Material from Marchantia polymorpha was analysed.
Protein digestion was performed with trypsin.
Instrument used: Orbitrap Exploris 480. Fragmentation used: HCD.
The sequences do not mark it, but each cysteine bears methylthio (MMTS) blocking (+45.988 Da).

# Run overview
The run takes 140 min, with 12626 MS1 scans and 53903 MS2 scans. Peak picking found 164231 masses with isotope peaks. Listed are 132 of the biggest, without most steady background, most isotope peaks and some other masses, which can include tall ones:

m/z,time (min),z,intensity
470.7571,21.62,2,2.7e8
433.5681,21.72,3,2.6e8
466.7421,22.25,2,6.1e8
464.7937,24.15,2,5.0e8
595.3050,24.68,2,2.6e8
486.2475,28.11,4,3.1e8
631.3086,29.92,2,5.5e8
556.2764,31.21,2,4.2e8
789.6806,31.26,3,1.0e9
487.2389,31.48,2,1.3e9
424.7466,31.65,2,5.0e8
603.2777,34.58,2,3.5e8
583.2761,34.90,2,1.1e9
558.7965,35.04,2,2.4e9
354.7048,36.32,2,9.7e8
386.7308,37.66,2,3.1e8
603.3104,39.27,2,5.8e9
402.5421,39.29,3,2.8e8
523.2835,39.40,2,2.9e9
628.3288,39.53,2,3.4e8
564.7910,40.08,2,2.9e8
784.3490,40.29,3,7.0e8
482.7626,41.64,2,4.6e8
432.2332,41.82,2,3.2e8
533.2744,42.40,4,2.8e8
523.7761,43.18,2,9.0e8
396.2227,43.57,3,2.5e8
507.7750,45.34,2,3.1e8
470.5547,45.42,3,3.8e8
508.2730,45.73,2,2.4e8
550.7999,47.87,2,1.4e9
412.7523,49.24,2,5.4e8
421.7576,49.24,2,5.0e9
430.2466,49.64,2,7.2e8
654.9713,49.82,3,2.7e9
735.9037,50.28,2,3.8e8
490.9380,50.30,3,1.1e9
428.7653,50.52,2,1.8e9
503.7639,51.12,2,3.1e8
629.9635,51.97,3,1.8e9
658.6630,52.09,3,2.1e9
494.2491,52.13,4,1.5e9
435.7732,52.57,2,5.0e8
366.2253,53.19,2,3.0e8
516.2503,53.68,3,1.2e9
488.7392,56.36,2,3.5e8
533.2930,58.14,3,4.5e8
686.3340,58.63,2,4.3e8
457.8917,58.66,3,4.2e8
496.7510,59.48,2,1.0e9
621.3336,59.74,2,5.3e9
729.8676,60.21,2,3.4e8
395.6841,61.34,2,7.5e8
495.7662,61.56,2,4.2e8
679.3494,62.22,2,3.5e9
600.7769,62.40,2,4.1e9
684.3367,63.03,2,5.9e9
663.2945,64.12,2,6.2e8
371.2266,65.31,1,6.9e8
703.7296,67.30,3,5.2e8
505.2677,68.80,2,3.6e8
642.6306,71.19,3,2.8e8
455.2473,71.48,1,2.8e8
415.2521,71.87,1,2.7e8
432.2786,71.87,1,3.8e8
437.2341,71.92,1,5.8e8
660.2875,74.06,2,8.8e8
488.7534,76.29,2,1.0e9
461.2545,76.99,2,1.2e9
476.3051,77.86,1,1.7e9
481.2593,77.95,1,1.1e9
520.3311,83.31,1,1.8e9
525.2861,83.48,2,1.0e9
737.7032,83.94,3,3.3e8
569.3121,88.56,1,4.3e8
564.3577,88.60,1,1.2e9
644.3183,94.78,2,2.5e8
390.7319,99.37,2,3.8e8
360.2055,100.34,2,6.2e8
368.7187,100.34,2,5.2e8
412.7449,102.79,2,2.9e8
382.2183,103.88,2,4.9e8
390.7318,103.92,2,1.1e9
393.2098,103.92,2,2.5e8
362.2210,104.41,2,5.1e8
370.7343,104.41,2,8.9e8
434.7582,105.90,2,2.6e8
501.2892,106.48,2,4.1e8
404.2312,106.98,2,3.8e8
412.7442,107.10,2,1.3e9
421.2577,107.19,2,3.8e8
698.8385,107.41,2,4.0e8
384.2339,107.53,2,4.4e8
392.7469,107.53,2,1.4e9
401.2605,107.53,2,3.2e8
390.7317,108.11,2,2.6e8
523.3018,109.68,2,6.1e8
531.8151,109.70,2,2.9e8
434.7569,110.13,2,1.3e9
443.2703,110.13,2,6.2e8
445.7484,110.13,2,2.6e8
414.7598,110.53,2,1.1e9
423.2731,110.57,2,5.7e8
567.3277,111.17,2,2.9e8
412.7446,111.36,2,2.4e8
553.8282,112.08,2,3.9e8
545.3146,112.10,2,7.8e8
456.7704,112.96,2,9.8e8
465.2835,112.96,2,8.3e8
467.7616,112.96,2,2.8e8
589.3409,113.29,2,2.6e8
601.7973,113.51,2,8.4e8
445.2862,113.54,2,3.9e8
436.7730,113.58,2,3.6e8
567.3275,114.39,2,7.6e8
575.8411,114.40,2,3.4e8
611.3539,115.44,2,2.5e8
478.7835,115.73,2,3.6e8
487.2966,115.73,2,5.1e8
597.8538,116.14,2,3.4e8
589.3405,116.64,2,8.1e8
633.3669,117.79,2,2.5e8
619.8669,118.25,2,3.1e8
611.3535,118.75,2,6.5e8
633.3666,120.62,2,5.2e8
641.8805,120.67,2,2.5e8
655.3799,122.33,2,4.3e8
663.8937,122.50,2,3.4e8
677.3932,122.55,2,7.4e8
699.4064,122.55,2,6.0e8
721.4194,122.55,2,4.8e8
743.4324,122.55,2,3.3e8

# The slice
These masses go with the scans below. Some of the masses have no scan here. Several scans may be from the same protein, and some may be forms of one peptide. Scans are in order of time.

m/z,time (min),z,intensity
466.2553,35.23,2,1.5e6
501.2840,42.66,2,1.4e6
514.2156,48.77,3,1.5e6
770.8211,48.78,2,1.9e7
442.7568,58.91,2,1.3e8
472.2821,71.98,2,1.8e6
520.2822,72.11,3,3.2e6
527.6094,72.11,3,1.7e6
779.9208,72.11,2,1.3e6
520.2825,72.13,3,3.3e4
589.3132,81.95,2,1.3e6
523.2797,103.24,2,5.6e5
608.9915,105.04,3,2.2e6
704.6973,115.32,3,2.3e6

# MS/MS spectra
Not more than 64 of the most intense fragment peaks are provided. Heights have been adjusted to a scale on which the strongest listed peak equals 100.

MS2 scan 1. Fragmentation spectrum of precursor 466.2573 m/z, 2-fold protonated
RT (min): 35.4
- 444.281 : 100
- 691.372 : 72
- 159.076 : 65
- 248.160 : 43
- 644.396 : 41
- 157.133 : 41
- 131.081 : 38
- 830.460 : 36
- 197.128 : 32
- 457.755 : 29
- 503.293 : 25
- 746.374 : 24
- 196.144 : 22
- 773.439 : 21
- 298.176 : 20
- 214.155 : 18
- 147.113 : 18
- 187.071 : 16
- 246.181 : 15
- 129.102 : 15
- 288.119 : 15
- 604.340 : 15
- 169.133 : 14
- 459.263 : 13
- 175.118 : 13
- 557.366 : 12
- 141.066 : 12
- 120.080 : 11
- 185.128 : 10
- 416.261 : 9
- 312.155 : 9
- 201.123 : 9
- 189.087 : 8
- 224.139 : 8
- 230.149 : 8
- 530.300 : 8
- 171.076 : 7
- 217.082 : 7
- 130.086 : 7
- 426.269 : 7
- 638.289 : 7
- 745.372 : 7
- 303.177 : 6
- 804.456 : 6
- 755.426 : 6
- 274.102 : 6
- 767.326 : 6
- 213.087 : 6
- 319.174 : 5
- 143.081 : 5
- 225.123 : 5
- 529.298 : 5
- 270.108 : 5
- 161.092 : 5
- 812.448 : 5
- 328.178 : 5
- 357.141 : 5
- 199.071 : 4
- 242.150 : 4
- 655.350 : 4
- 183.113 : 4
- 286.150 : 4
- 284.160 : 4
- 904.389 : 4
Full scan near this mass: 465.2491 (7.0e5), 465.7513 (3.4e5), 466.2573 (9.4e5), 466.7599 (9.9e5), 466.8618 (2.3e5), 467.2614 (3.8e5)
Peptide candidates:
1) TGESLPVTK, 99%
Source protein: Plasma membrane ATPase (Mp_3g12390, A0AAF6B024)
Assignments:
147.113,y_1
248.160,y_2
444.281,y_4
557.366,y_5
644.396,y_6
773.439,y_7
830.460,y_8
159.076,b_2
288.119,b_3
129.102,y_1-H2O
130.086,y_1-NH3
230.149,y_2-H2O
426.269,y_4-H2O
755.426,y_7-H2O
812.448,y_8-H2O
141.066,b_2-H2O
270.108,b_3-H2O
357.141,b_4-H2O
131.081,a_2
169.133,internal PV-CO
183.113,internal SL-H2O
187.071,internal GE
189.087,internal ES-CO
197.128,internal PV
199.071,internal ES-H2O
201.123,internal SL
217.082,internal ES
274.102,internal GES
298.176,internal SLP

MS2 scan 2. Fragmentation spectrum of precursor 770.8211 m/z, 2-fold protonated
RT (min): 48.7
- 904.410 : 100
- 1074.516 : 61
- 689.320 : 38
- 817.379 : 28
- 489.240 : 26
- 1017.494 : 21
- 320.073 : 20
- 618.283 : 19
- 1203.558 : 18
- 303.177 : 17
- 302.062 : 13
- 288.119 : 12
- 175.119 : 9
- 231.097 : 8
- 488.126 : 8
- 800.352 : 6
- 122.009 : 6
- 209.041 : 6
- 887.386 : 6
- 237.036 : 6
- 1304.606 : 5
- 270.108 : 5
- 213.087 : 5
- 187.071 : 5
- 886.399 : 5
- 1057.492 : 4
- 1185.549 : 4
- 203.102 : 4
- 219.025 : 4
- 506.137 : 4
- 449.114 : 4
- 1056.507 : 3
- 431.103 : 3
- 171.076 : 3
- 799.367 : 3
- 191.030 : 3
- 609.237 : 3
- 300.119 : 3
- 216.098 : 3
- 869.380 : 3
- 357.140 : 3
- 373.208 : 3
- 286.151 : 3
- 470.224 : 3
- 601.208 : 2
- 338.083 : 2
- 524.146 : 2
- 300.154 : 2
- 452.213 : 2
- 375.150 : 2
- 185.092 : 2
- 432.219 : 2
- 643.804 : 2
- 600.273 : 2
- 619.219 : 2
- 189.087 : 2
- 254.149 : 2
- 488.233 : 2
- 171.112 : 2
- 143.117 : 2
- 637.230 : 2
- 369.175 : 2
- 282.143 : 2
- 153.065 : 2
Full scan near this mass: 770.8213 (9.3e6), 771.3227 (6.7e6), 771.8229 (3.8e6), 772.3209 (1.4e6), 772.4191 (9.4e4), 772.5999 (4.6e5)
Peptide candidates:
1) CSTEGLSQAEGEQR, 99%
Source protein: Plasma membrane ATPase (Mp_3g12390, A0AAF6B024)
Assignments:
175.119,y_1
303.177,y_2
432.219,y_3
489.240,y_4
618.283,y_5
689.320,y_6
817.379,y_7
904.410,y_8
1017.494,y_9
1074.516,y_10
1203.558,y_11
1304.606,y_12
237.036,b_2
338.083,b_3
524.146,b_5
637.230,b_6
286.151,y_2-NH3
600.273,y_5-H2O
799.367,y_7-H2O
800.352,y_7-NH3
886.399,y_8-H2O
887.386,y_8-NH3
1056.507,y_10-H2O
1057.492,y_10-NH3
1185.549,y_11-H2O
643.804,y_12-H2O 2+
219.025,b_2-H2O
320.073,b_3-H2O
449.114,b_4-H2O
506.137,b_5-H2O
619.219,b_6-H2O
122.009,a_1
209.041,a_2
609.237,a_6
143.117,internal GL-CO
171.076,internal ST-H2O
171.112,internal GL
187.071,internal EG
189.087,internal ST
203.102,internal TE-CO
213.087,internal TE-H2O
216.098,internal SQ
231.097,internal TE
270.108,internal TEG-H2O
282.143,internal EGL-H2O
288.119,internal TEG
300.154,internal EGL
375.150,internal STEG

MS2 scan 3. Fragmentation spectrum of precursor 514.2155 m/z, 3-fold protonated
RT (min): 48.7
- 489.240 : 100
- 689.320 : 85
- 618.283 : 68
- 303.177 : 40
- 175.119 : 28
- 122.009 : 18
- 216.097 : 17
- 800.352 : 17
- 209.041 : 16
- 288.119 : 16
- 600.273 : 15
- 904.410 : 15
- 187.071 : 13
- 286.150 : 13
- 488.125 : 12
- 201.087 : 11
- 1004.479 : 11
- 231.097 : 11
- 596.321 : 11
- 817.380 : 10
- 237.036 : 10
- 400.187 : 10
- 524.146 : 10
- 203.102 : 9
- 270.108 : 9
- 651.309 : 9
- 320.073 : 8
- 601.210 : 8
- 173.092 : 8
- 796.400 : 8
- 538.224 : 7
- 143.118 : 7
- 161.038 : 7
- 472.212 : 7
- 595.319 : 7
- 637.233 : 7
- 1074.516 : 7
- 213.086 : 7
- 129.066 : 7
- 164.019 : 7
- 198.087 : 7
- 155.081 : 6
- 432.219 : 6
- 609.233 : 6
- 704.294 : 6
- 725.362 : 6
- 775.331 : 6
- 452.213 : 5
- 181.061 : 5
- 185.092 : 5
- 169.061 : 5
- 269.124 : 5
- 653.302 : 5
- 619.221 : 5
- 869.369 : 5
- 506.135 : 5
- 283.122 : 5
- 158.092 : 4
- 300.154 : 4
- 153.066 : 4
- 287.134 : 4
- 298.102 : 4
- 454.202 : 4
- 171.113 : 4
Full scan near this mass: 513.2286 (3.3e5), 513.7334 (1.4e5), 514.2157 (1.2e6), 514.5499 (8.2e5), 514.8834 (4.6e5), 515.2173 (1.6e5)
Same neutral mass as scan 2, in a different charge state and at about the same time. Recurring here: scan 2's y_2, y_3, y_4, y_5, y_6, y_7, y_8 and y_10.
Peptide candidates:
1) CSTEGLSQAEGEQR, 99%
Source protein: Plasma membrane ATPase (Mp_3g12390, A0AAF6B024)
Assignments:
175.119,y_1
303.177,y_2
432.219,y_3
489.240,y_4
618.283,y_5
689.320,y_6
817.380,y_7
904.410,y_8
1074.516,y_10
237.036,b_2
524.146,b_5
637.233,b_6
158.092,y_1-NH3
286.150,y_2-NH3
472.212,y_4-NH3
600.273,y_5-H2O
800.352,y_7-NH3
400.187,y_7-H2O 2+
320.073,b_3-H2O
506.135,b_5-H2O
619.221,b_6-H2O
122.009,a_1
209.041,a_2
609.233,a_6
143.118,internal GL-CO
169.061,internal EG-H2O
171.113,internal GL
173.092,internal AE-CO
187.071,internal EG
198.087,internal SQ-H2O
201.087,internal AE
203.102,internal TE-CO
213.086,internal TE-H2O
216.097,internal SQ
231.097,internal TE
269.124,internal SQA-H2O
270.108,internal TEG-H2O
287.134,internal SQA
288.119,internal TEG
300.154,internal EGL

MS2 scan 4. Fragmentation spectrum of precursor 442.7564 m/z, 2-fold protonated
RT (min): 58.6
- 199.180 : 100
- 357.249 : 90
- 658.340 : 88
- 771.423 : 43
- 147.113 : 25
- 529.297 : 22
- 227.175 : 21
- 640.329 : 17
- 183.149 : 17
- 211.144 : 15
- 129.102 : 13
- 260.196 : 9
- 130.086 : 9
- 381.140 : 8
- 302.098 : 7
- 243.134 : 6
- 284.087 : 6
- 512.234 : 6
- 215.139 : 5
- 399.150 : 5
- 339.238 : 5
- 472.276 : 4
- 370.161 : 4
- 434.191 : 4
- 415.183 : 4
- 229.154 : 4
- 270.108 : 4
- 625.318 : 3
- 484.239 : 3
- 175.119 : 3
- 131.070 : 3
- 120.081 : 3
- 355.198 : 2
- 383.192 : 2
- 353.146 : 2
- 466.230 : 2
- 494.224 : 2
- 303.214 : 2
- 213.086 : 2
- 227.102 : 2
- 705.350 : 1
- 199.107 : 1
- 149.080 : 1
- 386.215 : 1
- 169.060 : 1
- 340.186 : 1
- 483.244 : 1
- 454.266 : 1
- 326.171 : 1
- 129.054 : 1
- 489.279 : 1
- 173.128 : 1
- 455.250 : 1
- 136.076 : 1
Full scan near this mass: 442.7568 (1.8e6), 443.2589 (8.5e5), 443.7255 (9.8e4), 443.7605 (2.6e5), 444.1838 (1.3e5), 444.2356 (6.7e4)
Peptide candidates:
1) LLEGDPLK, 99%
Source protein: Plasma membrane ATPase (Mp_3g12390, A0AAF6B024)
Assignments:
147.113,y_1
260.196,y_2
357.249,y_3
472.276,y_4
529.297,y_5
658.340,y_6
771.423,y_7
386.215,y_7 2+
227.175,b_2
625.318,b_6
129.102,y_1-H2O
130.086,y_1-NH3
339.238,y_3-H2O
454.266,y_4-H2O
455.250,y_4-NH3
640.329,y_6-H2O
199.180,a_2
183.149,internal PL-CO
211.144,internal PL
213.086,internal DP
215.139,internal LE-CO
243.134,internal LE
270.108,internal GDP
284.087,internal EGD-H2O
302.098,internal EGD
326.171,internal DPL
383.192,internal GDPL
399.150,internal EGDP
415.183,internal LEGD

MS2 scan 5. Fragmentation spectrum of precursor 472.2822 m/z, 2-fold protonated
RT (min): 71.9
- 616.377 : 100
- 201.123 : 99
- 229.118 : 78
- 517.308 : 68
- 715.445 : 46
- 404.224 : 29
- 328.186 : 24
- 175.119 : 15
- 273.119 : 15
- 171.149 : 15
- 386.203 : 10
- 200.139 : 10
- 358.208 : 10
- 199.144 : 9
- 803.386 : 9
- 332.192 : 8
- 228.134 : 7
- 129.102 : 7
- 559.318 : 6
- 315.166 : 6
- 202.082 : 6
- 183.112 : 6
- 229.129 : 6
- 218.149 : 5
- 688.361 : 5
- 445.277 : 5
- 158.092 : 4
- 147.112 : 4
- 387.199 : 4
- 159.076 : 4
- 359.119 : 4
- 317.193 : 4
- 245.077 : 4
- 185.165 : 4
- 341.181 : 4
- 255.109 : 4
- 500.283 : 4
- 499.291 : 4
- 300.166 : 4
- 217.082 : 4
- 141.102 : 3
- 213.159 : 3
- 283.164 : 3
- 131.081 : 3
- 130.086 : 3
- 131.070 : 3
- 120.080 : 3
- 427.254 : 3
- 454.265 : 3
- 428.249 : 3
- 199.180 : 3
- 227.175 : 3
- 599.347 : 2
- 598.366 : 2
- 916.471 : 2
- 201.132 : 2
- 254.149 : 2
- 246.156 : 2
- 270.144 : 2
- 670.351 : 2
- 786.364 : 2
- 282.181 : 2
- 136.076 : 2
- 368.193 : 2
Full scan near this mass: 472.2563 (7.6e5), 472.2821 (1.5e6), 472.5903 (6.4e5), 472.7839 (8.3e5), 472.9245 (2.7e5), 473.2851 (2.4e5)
Peptide candidates:
1) DLVVLSAAR, 99%
Source protein: a variant or close relative of Plasma membrane ATPase (Mp_3g12390, A0AAF6B024)
Assignments:
175.119,y_1
246.156,y_2
317.193,y_3
404.224,y_4
517.308,y_5
616.377,y_6
715.445,y_7
229.118,b_2
328.186,b_3
427.254,b_4
158.092,y_1-NH3
229.129,y_2-NH3
300.166,y_3-NH3
387.199,y_4-NH3
500.283,y_5-NH3
598.366,y_6-H2O
599.347,y_6-NH3
201.123,a_2
131.081,internal SA-CO
159.076,internal SA
171.149,internal VV-CO
185.165,internal LV-CO
199.144,internal VV
213.159,internal LV

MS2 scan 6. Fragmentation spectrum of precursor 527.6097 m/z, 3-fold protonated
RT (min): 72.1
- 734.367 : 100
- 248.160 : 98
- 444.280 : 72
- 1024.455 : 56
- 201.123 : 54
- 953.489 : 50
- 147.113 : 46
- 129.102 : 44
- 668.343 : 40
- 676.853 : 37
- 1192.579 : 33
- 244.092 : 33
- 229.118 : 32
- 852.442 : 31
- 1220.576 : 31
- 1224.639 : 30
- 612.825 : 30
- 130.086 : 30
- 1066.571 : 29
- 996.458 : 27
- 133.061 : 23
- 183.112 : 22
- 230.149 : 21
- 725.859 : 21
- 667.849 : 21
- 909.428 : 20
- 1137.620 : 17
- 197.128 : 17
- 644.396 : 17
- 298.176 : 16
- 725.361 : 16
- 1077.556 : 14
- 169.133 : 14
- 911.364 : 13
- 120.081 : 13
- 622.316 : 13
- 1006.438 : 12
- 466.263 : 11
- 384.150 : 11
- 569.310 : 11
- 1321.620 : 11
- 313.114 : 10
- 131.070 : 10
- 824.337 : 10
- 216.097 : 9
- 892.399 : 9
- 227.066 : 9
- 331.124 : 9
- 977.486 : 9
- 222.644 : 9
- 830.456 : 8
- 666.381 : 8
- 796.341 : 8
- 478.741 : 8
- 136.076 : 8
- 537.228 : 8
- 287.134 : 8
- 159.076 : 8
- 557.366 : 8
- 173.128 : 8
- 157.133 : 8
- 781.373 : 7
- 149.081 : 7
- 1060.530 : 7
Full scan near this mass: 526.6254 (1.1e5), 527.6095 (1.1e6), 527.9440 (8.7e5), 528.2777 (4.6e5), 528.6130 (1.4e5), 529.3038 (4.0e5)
Compared with scan 1, this peptide measures about 649.31 Da heavier. Recurring here: scan 1's y_1, y_2, y_4, y_5 and y_6.
Peptide candidates:
1) IDQSALTGESLPVTK with a sodium ion in place of a proton (+21.982 Da); the site is not settled, 90%
Source protein: Plasma membrane ATPase (Mp_3g12390, A0AAF6B024)
Assignments:
147.113,y_1
248.160,y_2
444.280,y_4
222.644,y_4 2+
557.366,y_5
644.396,y_6
852.442,y_8
953.489,y_9
1066.571,y_10
1137.620,y_11
569.310,y_11 2+
1224.639,y_12
612.825,y_12 2+
676.853,y_13 2+
734.367,y_14 2+
229.118,b_2
1024.455,b_10
129.102,y_1-H2O
130.086,y_1-NH3
230.149,y_2-H2O
667.849,y_13-H2O 2+
668.343,y_13-NH3 2+
725.361,y_14-H2O 2+
725.859,y_14-NH3 2+
1006.438,b_10-H2O
201.123,a_2
996.458,a_10
159.076,internal SA
169.133,internal PV-CO
197.128,internal PV
216.097,internal QS
244.092,internal DQ
287.134,internal QSA
298.176,internal SLP
313.114,internal DQS-H2O
331.124,internal DQS

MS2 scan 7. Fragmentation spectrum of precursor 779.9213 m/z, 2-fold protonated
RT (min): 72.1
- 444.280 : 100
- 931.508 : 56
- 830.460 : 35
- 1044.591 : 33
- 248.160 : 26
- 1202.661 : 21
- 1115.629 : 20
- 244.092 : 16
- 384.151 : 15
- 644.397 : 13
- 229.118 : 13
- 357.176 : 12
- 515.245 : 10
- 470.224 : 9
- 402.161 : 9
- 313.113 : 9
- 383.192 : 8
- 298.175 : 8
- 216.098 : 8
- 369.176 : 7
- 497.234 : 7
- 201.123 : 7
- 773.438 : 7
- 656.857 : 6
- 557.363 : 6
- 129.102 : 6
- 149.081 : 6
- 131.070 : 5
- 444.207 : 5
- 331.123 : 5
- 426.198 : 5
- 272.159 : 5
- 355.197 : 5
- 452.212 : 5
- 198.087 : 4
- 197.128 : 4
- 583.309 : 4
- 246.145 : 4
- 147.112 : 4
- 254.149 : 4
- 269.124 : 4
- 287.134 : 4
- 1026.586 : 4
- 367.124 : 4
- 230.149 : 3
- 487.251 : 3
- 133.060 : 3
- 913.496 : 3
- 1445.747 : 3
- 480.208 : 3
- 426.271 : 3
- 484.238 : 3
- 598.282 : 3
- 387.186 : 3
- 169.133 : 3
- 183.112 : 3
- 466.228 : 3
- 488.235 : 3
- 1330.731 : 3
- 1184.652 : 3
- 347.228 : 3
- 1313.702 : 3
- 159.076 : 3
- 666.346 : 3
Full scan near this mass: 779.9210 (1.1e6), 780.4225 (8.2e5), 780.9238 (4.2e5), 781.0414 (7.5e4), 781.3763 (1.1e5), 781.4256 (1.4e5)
Compared with scan 6, this peptide measures about 21.98 Da lighter. Recurring here: scan 6's b_2, y_1, y_2, y_4, y_5 and y_6. Moved by the same mass: that scan's y_8 to 830.460, y_9 to 931.508, y_10 to 1044.591, y_11 to 1115.629, y_12 to 1202.661.
Peptide candidates:
1) IDQSALTGESLPVTK, 99%
Source protein: Plasma membrane ATPase (Mp_3g12390, A0AAF6B024)
Assignments:
147.112,y_1
248.160,y_2
347.228,y_3
444.280,y_4
557.363,y_5
644.397,y_6
773.438,y_7
830.460,y_8
931.508,y_9
1044.591,y_10
1115.629,y_11
1202.661,y_12
1445.747,y_14
229.118,b_2
357.176,b_3
444.207,b_4
515.245,b_5
129.102,y_1-H2O
230.149,y_2-H2O
426.271,y_4-H2O
913.496,y_9-H2O
1026.586,y_10-H2O
1184.652,y_12-H2O
1313.702,y_13-NH3
656.857,y_13-H2O 2+
426.198,b_4-H2O
497.234,b_5-H2O
201.123,a_2
487.251,a_5
159.076,internal SA
169.133,internal PV-CO
197.128,internal PV
198.087,internal QS-H2O
216.098,internal QS
244.092,internal DQ
254.149,internal SAL-H2O
269.124,internal QSA-H2O
272.159,internal SAL
287.134,internal QSA
298.175,internal SLP
313.113,internal DQS-H2O
331.123,internal DQS
387.186,internal GESL
402.161,internal DQSA

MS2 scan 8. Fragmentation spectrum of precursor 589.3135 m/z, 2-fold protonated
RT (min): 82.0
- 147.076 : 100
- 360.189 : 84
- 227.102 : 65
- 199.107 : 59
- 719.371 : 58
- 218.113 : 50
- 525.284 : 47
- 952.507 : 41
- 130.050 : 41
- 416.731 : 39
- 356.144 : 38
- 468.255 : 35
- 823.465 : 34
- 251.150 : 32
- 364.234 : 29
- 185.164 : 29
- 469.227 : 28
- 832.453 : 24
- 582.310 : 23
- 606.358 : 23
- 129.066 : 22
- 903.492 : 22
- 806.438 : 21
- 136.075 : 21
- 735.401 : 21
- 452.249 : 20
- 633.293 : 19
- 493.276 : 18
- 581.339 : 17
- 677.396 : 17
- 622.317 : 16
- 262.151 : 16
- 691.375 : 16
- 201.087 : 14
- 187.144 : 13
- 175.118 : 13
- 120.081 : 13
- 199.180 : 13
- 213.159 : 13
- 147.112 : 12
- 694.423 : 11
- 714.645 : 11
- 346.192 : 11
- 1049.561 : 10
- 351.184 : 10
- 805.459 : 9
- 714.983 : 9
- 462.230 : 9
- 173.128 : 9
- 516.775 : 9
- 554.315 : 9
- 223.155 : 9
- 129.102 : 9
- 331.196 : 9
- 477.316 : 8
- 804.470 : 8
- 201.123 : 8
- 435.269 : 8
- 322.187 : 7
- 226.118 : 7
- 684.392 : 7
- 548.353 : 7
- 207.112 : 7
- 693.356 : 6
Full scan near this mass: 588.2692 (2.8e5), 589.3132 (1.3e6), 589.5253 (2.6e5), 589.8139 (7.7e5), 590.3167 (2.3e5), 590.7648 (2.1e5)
Peptide candidates:
1) GAPEEILHLAQ, 99%
Source protein: a variant or close relative of Plasma membrane ATPase (Mp_3g12390, A0AAF6B024)
Assignments:
147.076,y_1
218.113,y_2
331.196,y_3
468.255,y_4
581.339,y_5
694.423,y_6
823.465,y_7
952.507,y_8
1049.561,y_9
525.284,y_9 2+
129.066,b_2
226.118,b_3
130.050,y_1-NH3
201.087,y_2-NH3
677.396,y_6-NH3
805.459,y_7-H2O
806.438,y_7-NH3
516.775,y_9-NH3 2+
322.187,internal HLA
356.144,internal PEE
364.234,internal ILH
435.269,internal LHLA
469.227,internal PEEI
477.316,internal ILHL
493.276,internal EILH
582.310,internal PEEIL
719.371,internal PEEILH

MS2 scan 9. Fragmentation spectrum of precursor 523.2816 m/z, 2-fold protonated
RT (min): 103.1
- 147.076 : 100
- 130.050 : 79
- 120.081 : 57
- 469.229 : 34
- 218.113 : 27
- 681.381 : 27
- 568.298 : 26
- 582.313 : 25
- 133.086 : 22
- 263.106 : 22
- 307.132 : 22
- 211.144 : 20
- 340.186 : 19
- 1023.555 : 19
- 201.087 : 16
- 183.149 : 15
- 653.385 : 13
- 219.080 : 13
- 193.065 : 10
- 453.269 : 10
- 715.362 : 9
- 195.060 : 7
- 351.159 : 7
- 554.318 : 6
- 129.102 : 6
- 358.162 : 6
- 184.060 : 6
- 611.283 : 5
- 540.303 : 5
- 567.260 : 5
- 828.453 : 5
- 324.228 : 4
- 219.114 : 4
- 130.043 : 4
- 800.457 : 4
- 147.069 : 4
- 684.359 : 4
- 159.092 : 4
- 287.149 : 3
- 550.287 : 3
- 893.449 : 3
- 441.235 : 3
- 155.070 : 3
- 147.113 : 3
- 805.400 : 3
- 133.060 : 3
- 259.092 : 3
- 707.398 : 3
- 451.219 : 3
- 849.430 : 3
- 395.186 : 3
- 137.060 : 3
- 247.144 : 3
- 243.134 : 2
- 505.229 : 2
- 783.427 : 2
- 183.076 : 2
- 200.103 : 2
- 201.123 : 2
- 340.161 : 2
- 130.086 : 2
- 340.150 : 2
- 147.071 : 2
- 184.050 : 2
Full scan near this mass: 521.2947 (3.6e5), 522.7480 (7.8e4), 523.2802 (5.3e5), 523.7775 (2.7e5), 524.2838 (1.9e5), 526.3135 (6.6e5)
Peptide candidates:
1) IPIEEVFAQ, 99%
Source protein: a variant or close relative of Plasma membrane ATPase (Mp_3g12390, A0AAF6B024)
Assignments:
147.076,y_1
218.113,y_2
211.144,b_2
324.228,b_3
453.269,b_4
582.313,b_5
681.381,b_6
828.453,b_7
130.050,y_1-NH3
200.103,y_2-H2O
201.087,y_2-NH3
183.149,a_2
554.318,a_5
653.385,a_6
800.457,a_7
219.114,internal FA
243.134,internal IE
247.144,internal VF
259.092,internal EE
340.150,internal EEV-H2O
340.186,internal PIE
358.162,internal EEV
469.229,internal PIEE
505.229,internal EEVF
568.298,internal PIEEV
715.362,internal PIEEVF
120.081,imm F

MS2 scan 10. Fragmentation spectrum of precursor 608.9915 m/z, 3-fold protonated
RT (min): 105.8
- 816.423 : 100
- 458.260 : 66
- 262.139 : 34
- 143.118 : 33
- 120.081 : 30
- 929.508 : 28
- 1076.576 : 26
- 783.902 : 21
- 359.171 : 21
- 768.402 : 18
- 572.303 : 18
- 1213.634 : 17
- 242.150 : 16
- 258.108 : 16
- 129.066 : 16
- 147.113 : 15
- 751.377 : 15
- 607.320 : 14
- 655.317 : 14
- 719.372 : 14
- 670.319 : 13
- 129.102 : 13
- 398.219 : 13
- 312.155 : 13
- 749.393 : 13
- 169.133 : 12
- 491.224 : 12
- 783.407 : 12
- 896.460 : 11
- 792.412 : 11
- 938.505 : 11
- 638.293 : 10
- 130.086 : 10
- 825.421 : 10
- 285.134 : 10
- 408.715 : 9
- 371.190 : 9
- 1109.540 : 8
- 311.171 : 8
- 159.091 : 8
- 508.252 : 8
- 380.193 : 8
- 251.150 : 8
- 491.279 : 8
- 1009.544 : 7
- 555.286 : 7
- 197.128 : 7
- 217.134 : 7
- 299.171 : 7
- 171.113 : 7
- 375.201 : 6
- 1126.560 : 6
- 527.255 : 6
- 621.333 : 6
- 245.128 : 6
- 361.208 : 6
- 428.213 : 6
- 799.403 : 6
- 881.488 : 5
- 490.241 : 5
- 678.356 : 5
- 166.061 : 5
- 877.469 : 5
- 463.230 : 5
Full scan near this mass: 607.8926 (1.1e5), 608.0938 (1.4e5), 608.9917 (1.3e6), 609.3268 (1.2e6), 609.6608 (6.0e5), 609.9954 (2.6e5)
Peptide candidates:
1) AGIQEIHFLPFNPVDK, 99%
Source protein: a variant or close relative of Plasma membrane ATPase (Mp_3g12390, A0AAF6B024)
Assignments:
147.113,y_1
262.139,y_2
361.208,y_3
458.260,y_4
572.303,y_5
719.372,y_6
816.423,y_7
408.715,y_7 2+
929.508,y_8
1076.576,y_9
1213.634,y_10
607.320,y_10 2+
792.412,y_13 2+
877.469,y_15 2+
129.066,b_2
242.150,b_3
749.393,b_7
375.201,b_7 2+
896.460,b_8
1009.544,b_9
129.102,y_1-H2O
130.086,y_1-NH3
799.403,y_7-NH3
783.407,y_13-H2O 2+
783.902,y_13-NH3 2+
143.118,internal GI-CO
169.133,internal PV-CO
171.113,internal GI
197.128,internal PV
217.134,internal PF-CO
245.128,internal PF
251.150,internal IH
258.108,internal QE
285.134,internal HF
299.171,internal GIQ
311.171,internal NPV
312.155,internal PVD
359.171,internal PFN
371.190,internal IQE
380.193,internal EIH
398.219,internal IHF
428.213,internal GIQE
508.252,internal QEIH
670.319,internal PFNPVD
120.081,imm F

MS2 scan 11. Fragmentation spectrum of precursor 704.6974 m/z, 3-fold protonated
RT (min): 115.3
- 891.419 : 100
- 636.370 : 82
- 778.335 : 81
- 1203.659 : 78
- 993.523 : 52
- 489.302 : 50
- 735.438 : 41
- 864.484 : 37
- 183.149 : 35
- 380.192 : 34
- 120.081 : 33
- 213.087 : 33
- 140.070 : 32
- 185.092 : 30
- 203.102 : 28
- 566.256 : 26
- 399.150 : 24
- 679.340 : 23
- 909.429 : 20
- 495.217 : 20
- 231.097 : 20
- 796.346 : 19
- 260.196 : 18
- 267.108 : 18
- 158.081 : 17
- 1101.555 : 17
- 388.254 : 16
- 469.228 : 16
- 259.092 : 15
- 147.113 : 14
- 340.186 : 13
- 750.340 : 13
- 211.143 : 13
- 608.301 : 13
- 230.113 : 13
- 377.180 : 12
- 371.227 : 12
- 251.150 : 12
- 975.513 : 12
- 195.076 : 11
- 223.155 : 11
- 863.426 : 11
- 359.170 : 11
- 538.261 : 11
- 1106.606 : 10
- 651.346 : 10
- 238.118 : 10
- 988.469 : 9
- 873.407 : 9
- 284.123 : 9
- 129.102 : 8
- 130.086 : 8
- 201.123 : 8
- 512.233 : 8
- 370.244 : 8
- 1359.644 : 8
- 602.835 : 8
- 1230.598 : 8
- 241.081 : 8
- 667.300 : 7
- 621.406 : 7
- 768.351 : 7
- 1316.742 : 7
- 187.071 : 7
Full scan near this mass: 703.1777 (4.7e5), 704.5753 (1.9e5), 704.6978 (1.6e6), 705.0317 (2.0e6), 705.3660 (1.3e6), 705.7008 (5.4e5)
Peptide candidates:
1) ETADLEHIPIEEVFTQLK, 99%
Source protein: Plasma membrane ATPase (Mp_3g12390, A0AAF6B024)
Assignments:
147.113,y_1
260.196,y_2
388.254,y_3
489.302,y_4
636.370,y_5
735.438,y_6
864.484,y_7
993.523,y_8
1106.606,y_9
1203.659,y_10
1316.742,y_11
231.097,b_2
796.346,b_7
909.429,b_8
129.102,y_1-H2O
130.086,y_1-NH3
370.244,y_3-H2O
371.227,y_3-NH3
975.513,y_8-H2O
213.087,b_2-H2O
284.123,b_3-H2O
399.150,b_4-H2O
512.233,b_5-H2O
778.335,b_7-H2O
891.419,b_8-H2O
988.469,b_9-H2O
1101.555,b_10-H2O
1230.598,b_11-H2O
1359.644,b_12-H2O
203.102,a_2
768.351,a_7
183.149,internal IP-CO
187.071,internal AD
211.143,internal IP
223.155,internal HI-CO
230.113,internal TQ
241.081,internal EE-H2O
251.150,internal HI
259.092,internal EE
267.108,internal EH
340.186,internal PIE
359.170,internal FTQ-H2O
377.180,internal FTQ
380.192,internal LEH
469.228,internal PIEE
495.217,internal DLEH
120.081,imm F

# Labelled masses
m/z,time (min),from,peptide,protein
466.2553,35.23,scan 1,TGESLPVTK,Plasma membrane ATPase (A0AAF6B024)
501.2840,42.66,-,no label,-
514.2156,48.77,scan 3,CSTEGLSQAEGEQR,Plasma membrane ATPase (A0AAF6B024)
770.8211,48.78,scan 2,CSTEGLSQAEGEQR,Plasma membrane ATPase (A0AAF6B024)
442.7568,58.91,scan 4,LLEGDPLK,Plasma membrane ATPase (A0AAF6B024)
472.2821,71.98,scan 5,DLVVLSAAR,a variant or close relative of Plasma membrane ATPase (A0AAF6B024)
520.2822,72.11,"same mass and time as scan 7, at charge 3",IDQSALTGESLPVTK,Plasma membrane ATPase (A0AAF6B024)
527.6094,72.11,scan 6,"IDQSALTGESLPVTK and a sodium ion in place of a proton (+21.982 Da), position not fixed by the fragments",Plasma membrane ATPase (A0AAF6B024)
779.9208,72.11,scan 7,IDQSALTGESLPVTK,Plasma membrane ATPase (A0AAF6B024)
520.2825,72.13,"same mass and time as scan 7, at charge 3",IDQSALTGESLPVTK,Plasma membrane ATPase (A0AAF6B024)
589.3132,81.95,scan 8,GAPEEILHLAQ,a variant or close relative of Plasma membrane ATPase (A0AAF6B024)
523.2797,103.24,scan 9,IPIEEVFAQ,a variant or close relative of Plasma membrane ATPase (A0AAF6B024)
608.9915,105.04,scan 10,AGIQEIHFLPFNPVDK,a variant or close relative of Plasma membrane ATPase (A0AAF6B024)
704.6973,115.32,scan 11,ETADLEHIPIEEVFTQLK,Plasma membrane ATPase (A0AAF6B024)

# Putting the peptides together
- Scans 1, 2, 3, 4, 5, 6, 7, 8, 9, 10 and 11: 9 peptides of Plasma membrane ATPase (Mp_3g12390, A0AAF6B024) or of its close relatives.